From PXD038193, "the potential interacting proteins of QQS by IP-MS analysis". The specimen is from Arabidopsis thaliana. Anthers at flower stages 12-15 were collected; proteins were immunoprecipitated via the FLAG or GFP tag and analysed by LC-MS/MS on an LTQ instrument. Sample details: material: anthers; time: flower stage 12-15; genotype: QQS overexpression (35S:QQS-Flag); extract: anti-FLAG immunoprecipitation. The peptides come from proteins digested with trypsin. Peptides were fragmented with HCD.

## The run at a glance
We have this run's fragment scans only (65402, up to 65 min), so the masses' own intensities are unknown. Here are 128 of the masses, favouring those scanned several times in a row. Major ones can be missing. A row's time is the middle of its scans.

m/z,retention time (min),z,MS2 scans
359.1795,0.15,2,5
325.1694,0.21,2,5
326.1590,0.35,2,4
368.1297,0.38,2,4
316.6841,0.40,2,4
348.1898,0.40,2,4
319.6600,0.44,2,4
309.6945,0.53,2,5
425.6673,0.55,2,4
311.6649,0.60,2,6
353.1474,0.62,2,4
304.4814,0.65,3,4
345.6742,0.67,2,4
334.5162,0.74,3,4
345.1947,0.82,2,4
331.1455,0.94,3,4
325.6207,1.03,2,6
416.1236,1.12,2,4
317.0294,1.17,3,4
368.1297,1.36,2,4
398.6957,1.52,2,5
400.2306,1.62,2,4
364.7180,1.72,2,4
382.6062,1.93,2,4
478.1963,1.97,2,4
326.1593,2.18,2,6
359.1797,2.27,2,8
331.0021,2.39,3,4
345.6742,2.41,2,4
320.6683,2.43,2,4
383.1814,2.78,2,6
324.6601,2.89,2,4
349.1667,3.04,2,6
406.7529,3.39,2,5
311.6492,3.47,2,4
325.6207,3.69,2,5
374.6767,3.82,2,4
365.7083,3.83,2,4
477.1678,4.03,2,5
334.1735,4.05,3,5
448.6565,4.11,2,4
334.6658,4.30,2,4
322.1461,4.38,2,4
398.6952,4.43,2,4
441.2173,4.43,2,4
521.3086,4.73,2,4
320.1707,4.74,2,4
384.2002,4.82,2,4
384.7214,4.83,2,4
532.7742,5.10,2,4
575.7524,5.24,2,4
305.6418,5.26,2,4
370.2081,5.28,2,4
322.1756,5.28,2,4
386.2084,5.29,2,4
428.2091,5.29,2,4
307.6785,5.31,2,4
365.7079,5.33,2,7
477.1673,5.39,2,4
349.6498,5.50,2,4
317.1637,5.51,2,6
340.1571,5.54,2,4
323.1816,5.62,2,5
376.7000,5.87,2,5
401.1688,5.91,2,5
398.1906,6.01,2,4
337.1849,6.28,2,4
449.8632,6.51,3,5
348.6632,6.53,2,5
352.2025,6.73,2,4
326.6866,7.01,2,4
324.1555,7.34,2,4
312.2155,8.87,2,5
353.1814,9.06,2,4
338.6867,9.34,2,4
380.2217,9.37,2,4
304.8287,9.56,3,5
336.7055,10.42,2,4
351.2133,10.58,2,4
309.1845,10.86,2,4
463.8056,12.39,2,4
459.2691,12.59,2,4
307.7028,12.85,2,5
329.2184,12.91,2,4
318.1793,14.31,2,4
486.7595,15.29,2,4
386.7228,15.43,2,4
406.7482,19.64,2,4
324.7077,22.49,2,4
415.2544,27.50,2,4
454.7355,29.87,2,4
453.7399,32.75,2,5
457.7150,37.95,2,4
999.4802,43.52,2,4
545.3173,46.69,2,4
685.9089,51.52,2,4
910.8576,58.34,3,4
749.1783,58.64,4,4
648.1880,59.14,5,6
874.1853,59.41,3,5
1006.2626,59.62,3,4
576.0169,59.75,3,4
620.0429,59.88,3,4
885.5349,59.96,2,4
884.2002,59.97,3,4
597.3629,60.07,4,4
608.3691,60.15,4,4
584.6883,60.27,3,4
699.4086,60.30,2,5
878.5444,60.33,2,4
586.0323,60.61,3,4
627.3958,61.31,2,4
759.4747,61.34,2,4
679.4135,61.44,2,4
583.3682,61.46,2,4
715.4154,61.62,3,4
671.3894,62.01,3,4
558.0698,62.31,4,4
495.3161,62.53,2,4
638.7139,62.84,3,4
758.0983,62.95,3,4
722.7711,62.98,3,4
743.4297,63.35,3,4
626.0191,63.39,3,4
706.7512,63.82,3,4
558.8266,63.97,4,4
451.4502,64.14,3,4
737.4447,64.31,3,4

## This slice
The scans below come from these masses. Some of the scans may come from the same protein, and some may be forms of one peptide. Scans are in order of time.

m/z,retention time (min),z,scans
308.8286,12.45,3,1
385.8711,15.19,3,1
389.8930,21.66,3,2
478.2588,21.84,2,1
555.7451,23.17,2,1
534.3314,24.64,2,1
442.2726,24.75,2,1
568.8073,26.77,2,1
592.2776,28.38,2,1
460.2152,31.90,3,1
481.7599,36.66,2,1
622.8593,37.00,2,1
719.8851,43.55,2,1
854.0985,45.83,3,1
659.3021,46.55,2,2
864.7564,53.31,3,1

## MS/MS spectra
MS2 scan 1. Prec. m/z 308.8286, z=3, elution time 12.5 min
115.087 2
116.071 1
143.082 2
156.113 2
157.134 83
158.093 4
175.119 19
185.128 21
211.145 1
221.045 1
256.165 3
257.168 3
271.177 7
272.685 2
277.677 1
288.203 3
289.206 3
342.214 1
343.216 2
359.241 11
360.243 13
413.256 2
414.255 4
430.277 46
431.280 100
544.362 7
Candidates, best first: unassigned

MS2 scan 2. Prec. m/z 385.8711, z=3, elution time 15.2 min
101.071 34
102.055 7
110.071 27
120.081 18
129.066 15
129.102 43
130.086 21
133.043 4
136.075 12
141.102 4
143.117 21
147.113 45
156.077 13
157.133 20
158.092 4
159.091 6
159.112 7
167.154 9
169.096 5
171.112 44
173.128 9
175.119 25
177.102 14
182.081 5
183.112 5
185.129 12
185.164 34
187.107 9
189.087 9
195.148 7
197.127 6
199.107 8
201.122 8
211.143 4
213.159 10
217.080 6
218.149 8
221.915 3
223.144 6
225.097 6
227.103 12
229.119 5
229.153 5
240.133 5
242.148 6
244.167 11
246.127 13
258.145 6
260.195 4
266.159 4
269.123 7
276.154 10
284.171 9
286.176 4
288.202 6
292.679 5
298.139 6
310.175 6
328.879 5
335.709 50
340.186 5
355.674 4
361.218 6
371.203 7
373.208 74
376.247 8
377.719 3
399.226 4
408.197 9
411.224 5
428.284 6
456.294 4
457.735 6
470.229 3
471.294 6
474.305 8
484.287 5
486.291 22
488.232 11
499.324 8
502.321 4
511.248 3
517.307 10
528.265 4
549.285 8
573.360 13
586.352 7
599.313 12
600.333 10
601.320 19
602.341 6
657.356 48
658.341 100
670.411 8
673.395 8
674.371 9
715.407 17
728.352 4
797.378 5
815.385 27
Candidates, best first:
1) GALVSEDLSHK	99%
From: Multiple organellar RNA editing factor 8, chloroplastic/mitochondrial (MORF8, Q9LKA5)
Marked peaks: {"147.113": "y1", "129.102": "y1-18", "101.071": "a2", "815.385": "y7", "110.071": "imm(H)", "130.086": "y1-17", "129.066": "b2", "177.102": "y3-18(2+)", "599.313": "y5", "408.197": "y7(2+)", "284.171": "y2", "371.203": "y3", "102.055": "imm(E)", "242.148": "b3", "457.735": "y8(2+)", "797.378": "y7-18", "484.287": "y4", "728.352": "y6", "355.674": "y6-18(2+)", "266.159": "y2-18"}

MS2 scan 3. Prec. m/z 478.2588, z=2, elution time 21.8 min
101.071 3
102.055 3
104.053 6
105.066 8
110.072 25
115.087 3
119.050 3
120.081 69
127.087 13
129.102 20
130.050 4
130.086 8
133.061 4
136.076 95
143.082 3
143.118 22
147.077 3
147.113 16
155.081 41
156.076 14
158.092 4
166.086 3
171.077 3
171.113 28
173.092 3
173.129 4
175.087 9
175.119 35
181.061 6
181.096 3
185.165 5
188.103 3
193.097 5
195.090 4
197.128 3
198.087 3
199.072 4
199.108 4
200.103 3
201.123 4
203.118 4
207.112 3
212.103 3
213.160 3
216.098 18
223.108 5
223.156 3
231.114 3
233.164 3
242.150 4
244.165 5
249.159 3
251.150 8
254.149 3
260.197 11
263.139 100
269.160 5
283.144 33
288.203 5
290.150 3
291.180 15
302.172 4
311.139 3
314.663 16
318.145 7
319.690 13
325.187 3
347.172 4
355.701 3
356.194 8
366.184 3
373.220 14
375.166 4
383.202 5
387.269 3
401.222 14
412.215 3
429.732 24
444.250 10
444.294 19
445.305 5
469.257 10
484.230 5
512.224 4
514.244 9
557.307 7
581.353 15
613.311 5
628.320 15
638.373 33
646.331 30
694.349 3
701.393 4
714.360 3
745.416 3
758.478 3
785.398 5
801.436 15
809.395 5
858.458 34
Candidates, best first:
1) PGYGHGVLR	99%
From: Citrate synthase 4, mitochondrial (CSY4, P20115) (or a close relative)
Marked peaks: {"136.076": "imm(Y)", "155.081": "b2", "175.119": "y1", "858.458": "y8", "638.373": "y6", "110.072": "imm(H)", "429.732": "y8(2+)", "444.294": "y4", "581.353": "y5", "291.180": "y5(2+)", "801.436": "y7", "401.222": "y7(2+)", "319.690": "y6(2+)", "127.087": "a2", "469.257": "precursor-18(2+)", "318.145": "b3", "288.203": "y2", "484.230": "a5", "375.166": "b4", "512.224": "b5", "158.092": "y1-17", "347.172": "a4", "387.269": "y3", "290.150": "a3"}

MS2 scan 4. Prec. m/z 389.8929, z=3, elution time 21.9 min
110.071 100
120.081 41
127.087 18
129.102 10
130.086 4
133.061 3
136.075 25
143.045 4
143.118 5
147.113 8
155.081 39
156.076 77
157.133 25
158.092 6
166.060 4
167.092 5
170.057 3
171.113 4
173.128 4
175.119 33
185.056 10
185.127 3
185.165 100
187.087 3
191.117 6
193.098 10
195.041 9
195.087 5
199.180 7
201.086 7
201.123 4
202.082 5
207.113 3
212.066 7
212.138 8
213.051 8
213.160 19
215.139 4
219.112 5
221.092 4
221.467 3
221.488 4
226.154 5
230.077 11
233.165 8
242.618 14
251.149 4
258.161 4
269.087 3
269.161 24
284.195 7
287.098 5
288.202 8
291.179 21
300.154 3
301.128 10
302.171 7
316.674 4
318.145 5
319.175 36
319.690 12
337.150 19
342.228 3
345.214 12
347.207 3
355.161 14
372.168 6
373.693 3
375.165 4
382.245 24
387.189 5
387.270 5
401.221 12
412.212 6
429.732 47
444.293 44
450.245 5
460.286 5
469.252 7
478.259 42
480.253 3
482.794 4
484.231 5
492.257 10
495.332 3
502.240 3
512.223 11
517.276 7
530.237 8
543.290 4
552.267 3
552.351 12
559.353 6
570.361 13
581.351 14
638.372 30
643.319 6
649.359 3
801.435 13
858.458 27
Against scan 3, this peptide measures about 212.15 Da heavier. Recurring here: scan 3's y5, y5(2+), y6, y6(2+), y7, y7(2+), y8 and y8(2+).
Candidates, best first:
1) VIPGYGHGVLR	99%
From: Citrate synthase 4, mitochondrial (CSY4, P20115)
Marked peaks: {"185.165": "a2", "110.071": "imm(H)", "429.732": "y8(2+)", "444.293": "y4", "478.259": "y9(2+)", "155.081": "int PG", "319.175": "y9(3+)", "175.119": "y1", "638.372": "y6", "858.458": "y8", "136.075": "imm(Y)", "291.179": "y5(2+)", "213.160": "b2", "127.087": "int PG-28", "581.351": "y5", "801.435": "y7", "401.221": "y7(2+)", "319.690": "y6(2+)", "512.223": "int PGYGH", "193.098": "int GY-28", "288.202": "y2", "158.092": "y1-17", "195.087": "int GH", "387.270": "y3", "167.092": "int GH-28", "318.145": "int PGY", "221.092": "int GY", "375.165": "int PGYG"}

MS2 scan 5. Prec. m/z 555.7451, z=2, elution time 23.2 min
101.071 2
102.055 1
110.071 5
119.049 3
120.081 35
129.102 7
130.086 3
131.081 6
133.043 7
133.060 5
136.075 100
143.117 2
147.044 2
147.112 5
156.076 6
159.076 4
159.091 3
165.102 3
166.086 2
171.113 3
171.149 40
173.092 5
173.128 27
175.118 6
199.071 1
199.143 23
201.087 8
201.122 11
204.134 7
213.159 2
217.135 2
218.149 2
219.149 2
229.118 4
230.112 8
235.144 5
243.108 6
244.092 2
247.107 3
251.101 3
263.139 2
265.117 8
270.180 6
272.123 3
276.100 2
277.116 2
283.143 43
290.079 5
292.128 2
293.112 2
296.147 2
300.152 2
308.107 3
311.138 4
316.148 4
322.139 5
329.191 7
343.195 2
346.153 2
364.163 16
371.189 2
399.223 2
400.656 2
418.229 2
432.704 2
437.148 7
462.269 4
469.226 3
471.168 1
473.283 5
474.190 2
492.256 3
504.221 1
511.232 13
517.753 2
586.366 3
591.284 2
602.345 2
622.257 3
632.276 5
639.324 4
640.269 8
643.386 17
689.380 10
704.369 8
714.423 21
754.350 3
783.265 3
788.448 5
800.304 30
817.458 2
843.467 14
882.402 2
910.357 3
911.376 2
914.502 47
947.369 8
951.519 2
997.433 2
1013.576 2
Candidates, best first:
1) SLDYGANFSH	40%
2) none of these	60%
From: Citrate synthase 4, mitochondrial (CSY4, P20115) (or a close relative), if the peptide is right
Marked peaks: {"136.075": "imm(Y)", "120.081": "imm(F)", "173.128": "a2", "201.122": "b2", "243.108": "y2", "156.076": "y1", "110.071": "imm(H)", "632.276": "y6", "316.148": "b3", "910.357": "y8", "292.128": "int YGA", "504.221": "y4"}

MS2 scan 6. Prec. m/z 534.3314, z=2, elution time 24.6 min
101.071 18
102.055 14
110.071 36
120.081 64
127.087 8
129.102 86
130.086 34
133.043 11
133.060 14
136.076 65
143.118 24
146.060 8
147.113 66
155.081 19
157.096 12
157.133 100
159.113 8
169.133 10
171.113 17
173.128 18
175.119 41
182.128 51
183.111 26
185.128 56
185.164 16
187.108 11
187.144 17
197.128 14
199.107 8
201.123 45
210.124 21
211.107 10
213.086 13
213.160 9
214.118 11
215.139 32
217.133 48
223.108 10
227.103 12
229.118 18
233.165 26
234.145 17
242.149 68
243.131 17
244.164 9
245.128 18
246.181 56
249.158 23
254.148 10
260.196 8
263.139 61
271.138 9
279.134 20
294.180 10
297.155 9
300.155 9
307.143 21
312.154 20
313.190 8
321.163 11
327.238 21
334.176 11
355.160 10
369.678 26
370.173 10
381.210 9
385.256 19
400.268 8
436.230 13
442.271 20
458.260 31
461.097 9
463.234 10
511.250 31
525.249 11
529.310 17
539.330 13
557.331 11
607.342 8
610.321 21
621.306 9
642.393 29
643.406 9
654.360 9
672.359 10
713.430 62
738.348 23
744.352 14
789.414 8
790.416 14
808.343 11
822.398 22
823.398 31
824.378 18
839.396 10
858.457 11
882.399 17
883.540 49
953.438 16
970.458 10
Candidates, best first:
1) ALGLALERPK	99%
From: Citrate synthase 4, mitochondrial (CSY4, P20115)
Marked peaks: {"157.133": "a2", "129.102": "y1-18", "242.149": "b3", "147.113": "y1", "713.430": "y6", "185.128": "b2", "883.540": "y8", "130.086": "y1-17", "642.393": "y5", "442.271": "y8(2+)", "529.310": "y4", "102.055": "imm(E)", "244.164": "y2", "313.190": "y5-17(2+)", "400.268": "y3"}

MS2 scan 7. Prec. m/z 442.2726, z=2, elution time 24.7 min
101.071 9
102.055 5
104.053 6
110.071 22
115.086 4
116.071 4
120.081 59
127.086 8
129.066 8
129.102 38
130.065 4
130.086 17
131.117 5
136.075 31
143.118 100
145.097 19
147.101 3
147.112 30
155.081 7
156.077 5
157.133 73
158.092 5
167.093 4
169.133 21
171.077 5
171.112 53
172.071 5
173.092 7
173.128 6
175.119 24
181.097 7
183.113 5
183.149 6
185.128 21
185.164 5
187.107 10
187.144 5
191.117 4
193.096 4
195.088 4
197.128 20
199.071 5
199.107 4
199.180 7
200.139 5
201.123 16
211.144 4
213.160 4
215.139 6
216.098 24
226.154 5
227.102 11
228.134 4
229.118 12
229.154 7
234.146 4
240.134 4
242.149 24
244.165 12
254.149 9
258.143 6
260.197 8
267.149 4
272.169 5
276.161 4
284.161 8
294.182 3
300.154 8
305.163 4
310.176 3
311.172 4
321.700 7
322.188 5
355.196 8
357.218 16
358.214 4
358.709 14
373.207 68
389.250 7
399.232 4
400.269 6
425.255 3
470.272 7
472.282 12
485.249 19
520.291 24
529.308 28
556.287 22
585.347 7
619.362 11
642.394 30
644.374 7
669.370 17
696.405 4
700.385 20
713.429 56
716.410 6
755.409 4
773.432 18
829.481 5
Relative to scan 6, this peptide measures about 184.12 Da lighter. Recurring here: that scan's y1, y2, y3, y4, y5 and y6.
Candidates, best first:
1) GLALERPK	99%
From: Citrate synthase 4, mitochondrial (CSY4, P20115)
Marked peaks: {"143.118": "a2", "713.429": "y6", "171.112": "b2", "129.102": "y1-18", "147.112": "y1", "642.394": "y5", "529.308": "y4", "242.149": "b3", "130.086": "y1-17", "357.218": "y6(2+)", "244.165": "y2", "470.272": "int ALER", "321.700": "y5(2+)", "400.269": "y3", "226.154": "y2-18", "102.055": "imm(E)", "696.405": "y6-17", "399.232": "int LER"}

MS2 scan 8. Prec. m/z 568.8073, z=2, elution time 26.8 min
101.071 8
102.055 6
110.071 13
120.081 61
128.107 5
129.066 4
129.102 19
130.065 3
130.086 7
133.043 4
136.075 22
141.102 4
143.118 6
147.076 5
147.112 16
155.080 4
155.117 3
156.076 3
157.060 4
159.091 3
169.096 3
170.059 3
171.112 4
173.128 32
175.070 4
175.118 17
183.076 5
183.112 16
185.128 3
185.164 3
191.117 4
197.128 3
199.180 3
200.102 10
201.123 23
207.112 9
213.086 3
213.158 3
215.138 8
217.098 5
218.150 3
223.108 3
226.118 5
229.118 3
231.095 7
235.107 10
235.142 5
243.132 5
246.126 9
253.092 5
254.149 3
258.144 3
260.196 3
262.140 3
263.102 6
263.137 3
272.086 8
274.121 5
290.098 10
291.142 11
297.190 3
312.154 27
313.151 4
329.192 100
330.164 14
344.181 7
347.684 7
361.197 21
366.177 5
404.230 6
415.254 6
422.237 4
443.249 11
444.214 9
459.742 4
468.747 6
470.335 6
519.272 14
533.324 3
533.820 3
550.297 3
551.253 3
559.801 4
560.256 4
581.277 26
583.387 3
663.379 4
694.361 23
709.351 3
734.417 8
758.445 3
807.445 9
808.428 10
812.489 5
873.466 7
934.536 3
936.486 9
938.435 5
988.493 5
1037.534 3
Candidates, best first:
1) SSDIAIQFQK	90%
From: Protein IQ-DOMAIN 28 (IQD28, Q8GZ87)
Marked peaks: {"120.081": "imm(F)", "129.102": "y1-18", "147.112": "y1", "290.098": "b3", "272.086": "b3-18", "734.417": "y6", "101.071": "imm(Q)", "130.086": "y1-17", "404.230": "y3-18", "147.076": "a2", "663.379": "y5", "422.237": "y3", "175.070": "b2", "157.060": "b2-18", "550.297": "y4", "258.144": "y2-17"}

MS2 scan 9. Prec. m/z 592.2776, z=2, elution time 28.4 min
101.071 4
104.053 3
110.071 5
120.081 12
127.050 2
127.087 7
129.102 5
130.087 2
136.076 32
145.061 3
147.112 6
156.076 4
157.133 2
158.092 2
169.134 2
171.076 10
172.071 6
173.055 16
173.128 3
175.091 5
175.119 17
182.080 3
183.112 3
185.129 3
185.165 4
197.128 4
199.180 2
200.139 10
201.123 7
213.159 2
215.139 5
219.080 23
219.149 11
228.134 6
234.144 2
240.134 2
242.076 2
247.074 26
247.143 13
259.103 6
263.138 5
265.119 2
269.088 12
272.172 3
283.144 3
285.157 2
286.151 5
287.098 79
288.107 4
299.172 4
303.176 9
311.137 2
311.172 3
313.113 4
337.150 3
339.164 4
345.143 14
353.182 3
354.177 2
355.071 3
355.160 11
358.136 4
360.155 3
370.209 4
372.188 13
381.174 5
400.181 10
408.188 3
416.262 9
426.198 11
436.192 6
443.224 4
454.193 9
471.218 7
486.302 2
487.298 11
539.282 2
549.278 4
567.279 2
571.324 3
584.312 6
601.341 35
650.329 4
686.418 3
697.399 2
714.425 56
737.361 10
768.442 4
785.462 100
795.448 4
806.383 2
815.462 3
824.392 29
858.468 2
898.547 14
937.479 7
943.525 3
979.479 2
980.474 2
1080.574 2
Candidates, best first:
1) DMISSTLTC[Carbamidomethyl]R	99%
From: Glucose-6-phosphate 1-dehydrogenase 1, chloroplastic (G6PD1, Q43727)
Marked peaks: {"824.392": "y7", "247.074": "b2", "219.080": "a2", "175.119": "y1", "737.361": "y6", "937.479": "y8", "436.192": "y3", "549.278": "y4", "650.329": "y5", "360.155": "b3", "104.053": "imm(M)", "158.092": "y1-17", "806.383": "y7-18"}
Likely co-fragmented peptide: DGNIALNAIQR (2+, m/z 592.82): b2 173.055, b3 287.098, y2 303.176, b4 400.181, y3 416.262, b5 471.218, y4 487.298, y5 601.341, y6 714.425, y7 785.462, y8 898.547

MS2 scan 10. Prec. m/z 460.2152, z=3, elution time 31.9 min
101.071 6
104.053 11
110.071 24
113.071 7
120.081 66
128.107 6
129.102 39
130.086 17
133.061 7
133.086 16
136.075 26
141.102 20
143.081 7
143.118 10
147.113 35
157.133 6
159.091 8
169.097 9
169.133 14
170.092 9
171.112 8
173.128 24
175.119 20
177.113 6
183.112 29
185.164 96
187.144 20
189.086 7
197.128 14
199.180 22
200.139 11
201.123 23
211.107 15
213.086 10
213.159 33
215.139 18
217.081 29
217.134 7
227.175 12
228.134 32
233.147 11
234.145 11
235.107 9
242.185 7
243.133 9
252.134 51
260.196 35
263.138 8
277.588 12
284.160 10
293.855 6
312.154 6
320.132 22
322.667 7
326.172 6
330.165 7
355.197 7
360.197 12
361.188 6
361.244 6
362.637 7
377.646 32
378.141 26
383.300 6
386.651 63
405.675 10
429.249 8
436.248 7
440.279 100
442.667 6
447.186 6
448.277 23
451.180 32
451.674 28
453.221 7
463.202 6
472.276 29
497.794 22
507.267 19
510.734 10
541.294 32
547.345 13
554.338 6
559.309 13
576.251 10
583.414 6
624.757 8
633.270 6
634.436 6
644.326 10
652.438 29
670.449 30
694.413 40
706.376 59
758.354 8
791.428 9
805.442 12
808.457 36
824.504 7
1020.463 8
Candidates, best first:
1) INMDFNHFANR	99%
From: FACT complex subunit SPT16 (SPT16, O82491)
Marked peaks: {"120.081": "imm(F)", "228.134": "b2", "110.071": "imm(H)", "175.119": "y1", "507.267": "y4", "211.107": "b2-17", "360.197": "y3", "200.139": "a2", "104.053": "imm(M)", "644.326": "y5", "510.734": "y8(2+)", "576.251": "y9(2+)", "624.757": "y10-17(2+)", "1020.463": "y8", "453.221": "y7(2+)", "322.667": "y5(2+)", "633.270": "y10(2+)"}

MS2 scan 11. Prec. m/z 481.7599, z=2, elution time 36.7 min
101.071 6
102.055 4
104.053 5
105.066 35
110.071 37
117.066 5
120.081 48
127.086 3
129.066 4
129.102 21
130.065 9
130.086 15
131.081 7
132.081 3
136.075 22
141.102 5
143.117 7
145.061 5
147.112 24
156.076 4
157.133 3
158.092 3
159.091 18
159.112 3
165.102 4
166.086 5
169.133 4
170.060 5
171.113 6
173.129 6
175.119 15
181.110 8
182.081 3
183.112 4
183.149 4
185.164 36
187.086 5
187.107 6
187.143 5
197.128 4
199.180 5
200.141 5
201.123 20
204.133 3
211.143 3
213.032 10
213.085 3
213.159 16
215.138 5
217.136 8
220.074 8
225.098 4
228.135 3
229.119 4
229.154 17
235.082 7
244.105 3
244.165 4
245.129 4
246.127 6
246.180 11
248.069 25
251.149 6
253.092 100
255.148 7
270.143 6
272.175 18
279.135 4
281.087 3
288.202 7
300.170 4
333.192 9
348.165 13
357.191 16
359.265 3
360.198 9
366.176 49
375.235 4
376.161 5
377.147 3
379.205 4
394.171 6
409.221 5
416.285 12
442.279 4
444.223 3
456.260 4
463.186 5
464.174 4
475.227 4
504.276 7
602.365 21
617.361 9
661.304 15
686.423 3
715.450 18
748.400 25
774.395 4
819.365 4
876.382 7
Candidates, best first:
1) SC[Carbamidomethyl]IWGIVK	99%
From: Protein IQ-DOMAIN 28 (IQD28, Q8GZ87) (or a close relative)
Marked peaks: {"248.069": "b2", "147.112": "y1", "602.365": "y5", "129.102": "y1-18", "159.091": "imm(W)", "715.450": "y6", "229.154": "y2-17", "130.086": "y1-17", "416.285": "y4", "246.180": "y2", "220.074": "a2", "359.265": "y3"}

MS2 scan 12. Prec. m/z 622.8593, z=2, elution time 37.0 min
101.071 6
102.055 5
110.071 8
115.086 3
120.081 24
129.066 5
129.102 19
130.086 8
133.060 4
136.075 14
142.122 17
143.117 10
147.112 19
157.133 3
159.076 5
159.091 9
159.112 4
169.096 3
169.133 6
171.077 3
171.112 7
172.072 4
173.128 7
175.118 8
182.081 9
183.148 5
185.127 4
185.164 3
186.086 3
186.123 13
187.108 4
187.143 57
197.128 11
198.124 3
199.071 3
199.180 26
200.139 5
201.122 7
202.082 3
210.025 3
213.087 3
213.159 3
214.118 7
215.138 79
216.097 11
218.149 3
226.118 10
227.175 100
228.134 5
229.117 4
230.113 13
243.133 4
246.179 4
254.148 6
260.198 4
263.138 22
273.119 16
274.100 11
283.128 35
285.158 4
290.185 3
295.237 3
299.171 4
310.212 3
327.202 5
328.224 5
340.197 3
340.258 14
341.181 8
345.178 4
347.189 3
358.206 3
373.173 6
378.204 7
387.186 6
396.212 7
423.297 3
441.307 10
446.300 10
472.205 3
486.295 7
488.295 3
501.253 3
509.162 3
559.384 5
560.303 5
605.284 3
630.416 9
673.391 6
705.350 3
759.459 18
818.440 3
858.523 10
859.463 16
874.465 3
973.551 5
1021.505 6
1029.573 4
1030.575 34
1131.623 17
Candidates, best first:
1) ITGDVEAISLVK	99%
From: Glycerol-3-phosphate dehydrogenase [NAD(+)] 1, chloroplastic (DHAPRD, Q9SCX9)
Marked peaks: {"215.138": "b2", "187.143": "a2", "1030.575": "y10", "147.112": "y1", "129.102": "y1-18", "759.459": "y7", "1131.623": "y11", "274.100": "int TGD", "197.128": "b2-18", "446.300": "y4", "858.523": "y8", "630.416": "y6", "130.086": "y1-17", "254.148": "b3-18", "387.186": "b4", "373.173": "int TGDV", "973.551": "y9", "102.055": "imm(E)", "559.384": "y5", "246.179": "y2"}

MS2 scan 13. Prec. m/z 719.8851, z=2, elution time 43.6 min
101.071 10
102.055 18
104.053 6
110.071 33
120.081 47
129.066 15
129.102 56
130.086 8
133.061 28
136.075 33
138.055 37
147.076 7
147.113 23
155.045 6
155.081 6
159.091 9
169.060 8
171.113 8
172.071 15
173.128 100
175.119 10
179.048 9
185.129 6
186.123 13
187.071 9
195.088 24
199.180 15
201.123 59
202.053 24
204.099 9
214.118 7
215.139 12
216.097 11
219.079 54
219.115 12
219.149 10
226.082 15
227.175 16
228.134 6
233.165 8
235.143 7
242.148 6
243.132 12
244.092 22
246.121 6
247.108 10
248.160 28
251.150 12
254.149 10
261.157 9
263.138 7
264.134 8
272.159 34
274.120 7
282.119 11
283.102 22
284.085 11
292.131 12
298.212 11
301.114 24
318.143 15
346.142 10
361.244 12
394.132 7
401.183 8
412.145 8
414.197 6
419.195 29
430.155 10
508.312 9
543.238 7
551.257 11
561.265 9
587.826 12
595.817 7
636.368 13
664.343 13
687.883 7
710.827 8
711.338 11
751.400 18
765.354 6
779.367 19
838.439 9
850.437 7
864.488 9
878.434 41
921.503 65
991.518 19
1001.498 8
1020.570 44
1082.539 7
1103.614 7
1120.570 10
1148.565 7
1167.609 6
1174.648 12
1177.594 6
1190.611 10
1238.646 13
Candidates, best first: none found

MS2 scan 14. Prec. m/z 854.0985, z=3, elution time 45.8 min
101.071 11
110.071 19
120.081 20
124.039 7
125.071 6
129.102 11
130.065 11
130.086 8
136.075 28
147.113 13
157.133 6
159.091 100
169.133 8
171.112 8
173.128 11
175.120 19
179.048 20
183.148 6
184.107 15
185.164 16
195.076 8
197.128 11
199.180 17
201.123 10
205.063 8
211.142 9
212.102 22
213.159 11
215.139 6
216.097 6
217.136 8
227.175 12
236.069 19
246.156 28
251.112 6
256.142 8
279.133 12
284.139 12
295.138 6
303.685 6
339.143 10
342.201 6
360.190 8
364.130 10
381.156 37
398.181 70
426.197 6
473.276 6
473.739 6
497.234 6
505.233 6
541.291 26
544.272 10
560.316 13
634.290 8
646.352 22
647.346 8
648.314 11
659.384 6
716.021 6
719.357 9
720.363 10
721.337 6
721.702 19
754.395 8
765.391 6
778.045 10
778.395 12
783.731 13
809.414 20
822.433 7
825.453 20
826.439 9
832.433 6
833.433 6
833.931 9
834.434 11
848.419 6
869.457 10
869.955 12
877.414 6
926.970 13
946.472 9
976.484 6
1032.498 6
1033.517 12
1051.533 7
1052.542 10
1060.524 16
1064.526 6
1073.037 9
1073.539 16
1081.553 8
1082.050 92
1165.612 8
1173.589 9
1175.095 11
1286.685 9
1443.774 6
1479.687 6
Candidates, best first:
1) NPWPNVDAHSGVLLNHYGLTEAR	99%
From: Citrate synthase 4, mitochondrial (CSY4, P20115)
Marked peaks: {"159.091": "imm(W)", "1082.050": "y20(2+)", "398.181": "b3", "381.156": "b3-17", "136.075": "imm(Y)", "246.156": "y2", "212.102": "b2", "646.352": "y6", "809.414": "y7", "110.071": "imm(H)", "721.702": "y20(3+)", "175.120": "y1", "199.180": "int LL-28", "1073.539": "y20-17(2+)", "1060.524": "y9", "185.164": "int VL-28", "184.107": "a2", "783.731": "y21(3+)", "926.970": "y17(2+)", "869.955": "y16(2+) isotope", "1033.517": "y19(2+)", "227.175": "int LL", "284.139": "int PW", "1175.095": "y21(2+)", "834.434": "y15(2+) isotope", "213.159": "int VL", "197.128": "int LT-18", "869.457": "y16(2+)", "1286.685": "y11", "946.472": "y8", "833.931": "y15(2+)", "1073.037": "y20-18(2+)", "1173.589": "y10", "171.112": "int GL", "256.142": "int PW-28", "195.076": "b2-17", "634.290": "int PNVDAH", "473.739": "y8(2+)", "848.419": "precursor-17(3+)", "426.197": "int PNVD", "497.234": "int PNVDA", "215.139": "int LT"}

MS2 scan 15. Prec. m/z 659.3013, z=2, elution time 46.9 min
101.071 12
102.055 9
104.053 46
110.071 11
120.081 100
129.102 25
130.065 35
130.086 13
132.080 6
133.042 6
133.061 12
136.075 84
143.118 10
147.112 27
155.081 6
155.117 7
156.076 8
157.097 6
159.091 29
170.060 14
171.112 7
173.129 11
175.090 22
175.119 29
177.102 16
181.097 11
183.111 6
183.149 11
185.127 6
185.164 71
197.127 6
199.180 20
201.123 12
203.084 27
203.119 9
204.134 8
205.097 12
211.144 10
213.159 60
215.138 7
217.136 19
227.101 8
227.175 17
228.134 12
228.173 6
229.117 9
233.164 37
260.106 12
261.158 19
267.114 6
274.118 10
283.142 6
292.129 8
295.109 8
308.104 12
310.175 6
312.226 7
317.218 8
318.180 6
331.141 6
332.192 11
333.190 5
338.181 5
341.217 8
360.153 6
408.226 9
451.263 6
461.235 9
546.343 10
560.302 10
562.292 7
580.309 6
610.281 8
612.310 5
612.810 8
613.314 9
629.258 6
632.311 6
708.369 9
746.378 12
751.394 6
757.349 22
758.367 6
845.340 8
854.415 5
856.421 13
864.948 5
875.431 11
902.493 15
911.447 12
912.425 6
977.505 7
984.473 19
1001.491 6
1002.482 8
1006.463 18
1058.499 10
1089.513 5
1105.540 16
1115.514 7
Candidates, best first:
1) MAMGAVFSDFGGK	99%
From: Protein ANTHESIS POMOTING FACTOR 1 (APRF1, Q9LYK6)
Marked peaks: {"120.081": "imm(F)", "104.053": "imm(M)", "147.112": "y1", "203.084": "b2", "129.102": "y1-18", "175.090": "a2", "757.349": "y7", "261.158": "y3", "984.473": "y10", "130.086": "y1-17", "856.421": "y8", "228.134": "int GAV", "260.106": "int AMG", "408.226": "y4", "204.134": "y2", "610.281": "y6", "1115.514": "y11", "331.141": "int AMGA", "318.180": "int AVF"}

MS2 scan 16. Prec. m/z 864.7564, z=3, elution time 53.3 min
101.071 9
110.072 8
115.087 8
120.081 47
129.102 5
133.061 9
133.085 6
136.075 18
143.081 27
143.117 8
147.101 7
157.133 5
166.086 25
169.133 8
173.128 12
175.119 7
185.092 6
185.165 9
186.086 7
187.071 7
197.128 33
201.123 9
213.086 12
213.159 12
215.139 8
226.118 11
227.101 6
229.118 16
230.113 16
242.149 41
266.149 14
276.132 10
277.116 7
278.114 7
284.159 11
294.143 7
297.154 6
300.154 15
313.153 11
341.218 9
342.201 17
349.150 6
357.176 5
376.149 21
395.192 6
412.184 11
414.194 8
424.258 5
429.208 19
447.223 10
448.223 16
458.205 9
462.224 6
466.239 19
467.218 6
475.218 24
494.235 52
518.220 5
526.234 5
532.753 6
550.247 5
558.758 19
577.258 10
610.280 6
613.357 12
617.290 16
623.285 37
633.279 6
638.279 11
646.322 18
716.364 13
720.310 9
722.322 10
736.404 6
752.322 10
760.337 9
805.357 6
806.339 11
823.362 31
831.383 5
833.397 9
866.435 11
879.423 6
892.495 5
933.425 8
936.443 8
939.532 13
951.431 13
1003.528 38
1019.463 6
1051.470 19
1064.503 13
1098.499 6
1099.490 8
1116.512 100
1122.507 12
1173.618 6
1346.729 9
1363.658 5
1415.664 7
Candidates, best first:
1) AAVPDYVYNAIDALPSTAHPMTQF	99%
From: Citrate synthase 4, mitochondrial (CSY4, P20115)
Marked peaks: {"1116.512": "y10", "494.235": "int PSTAH", "120.081": "imm(F)", "242.149": "b3", "623.285": "y5", "143.081": "b2", "166.086": "y1", "475.218": "int VPDY", "376.149": "int PDY", "558.758": "y10(2+)", "136.075": "imm(Y)", "617.290": "b6", "300.154": "int AID", "716.364": "b7", "1064.503": "b10", "638.279": "int PDYVY", "276.132": "y2-18", "752.322": "int PDYVYN", "760.337": "y6", "458.205": "y8-17(2+)", "101.071": "imm(Q)", "414.194": "int NAID", "115.087": "a2", "110.072": "imm(H)", "1099.490": "y10-17", "277.116": "y2-17", "294.143": "y2", "1415.664": "y13", "1019.463": "y9", "879.423": "b8", "1098.499": "y10-18", "395.192": "y3", "349.150": "int YNA", "550.247": "y10-17(2+)", "1363.658": "b13", "357.176": "int PSTA", "526.234": "y4", "831.383": "y7"}

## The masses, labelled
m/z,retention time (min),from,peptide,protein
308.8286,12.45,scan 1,unknown,-
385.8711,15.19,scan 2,GALVSEDLSHK,MORF8
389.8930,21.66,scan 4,VIPGYGHGVLR,CSY4
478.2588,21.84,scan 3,PGYGHGVLR,CSY4 (or a close relative)
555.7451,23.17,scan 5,SLDYGANFSH (only a guess),"CSY4 (or a close relative), if the peptide is right"
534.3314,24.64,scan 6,ALGLALERPK,CSY4
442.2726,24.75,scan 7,GLALERPK,CSY4
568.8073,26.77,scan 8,SSDIAIQFQK,IQD28
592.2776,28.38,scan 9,DMISSTLTC[Carbamidomethyl]R,G6PD1
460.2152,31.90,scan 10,INMDFNHFANR,SPT16
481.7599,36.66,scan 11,SC[Carbamidomethyl]IWGIVK,IQD28 (or a close relative)
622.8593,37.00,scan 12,ITGDVEAISLVK,DHAPRD
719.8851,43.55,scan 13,unknown,-
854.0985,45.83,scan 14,NPWPNVDAHSGVLLNHYGLTEAR,CSY4
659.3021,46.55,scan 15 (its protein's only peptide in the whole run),MAMGAVFSDFGGK,APRF1 (rests on one peptide)
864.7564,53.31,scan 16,AAVPDYVYNAIDALPSTAHPMTQF,CSY4

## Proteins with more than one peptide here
- Scans 3, 4, 6, 7, 14 and 16: 6 peptides of Citrate synthase 4, mitochondrial (CSY4, P20115). These scans cover residues 153-176, 348-358, 403-425 and 448-457 of its 474 residues. 1 of the peptides could also come from a close relative. Scan 5 may belong here too.
- Scans 8 and 11: 2 peptides of Protein IQ-DOMAIN 28 (IQD28, Q8GZ87). These scans cover residues 140-147 and 159-168 of its 664 residues. 1 of the peptides could also come from a close relative.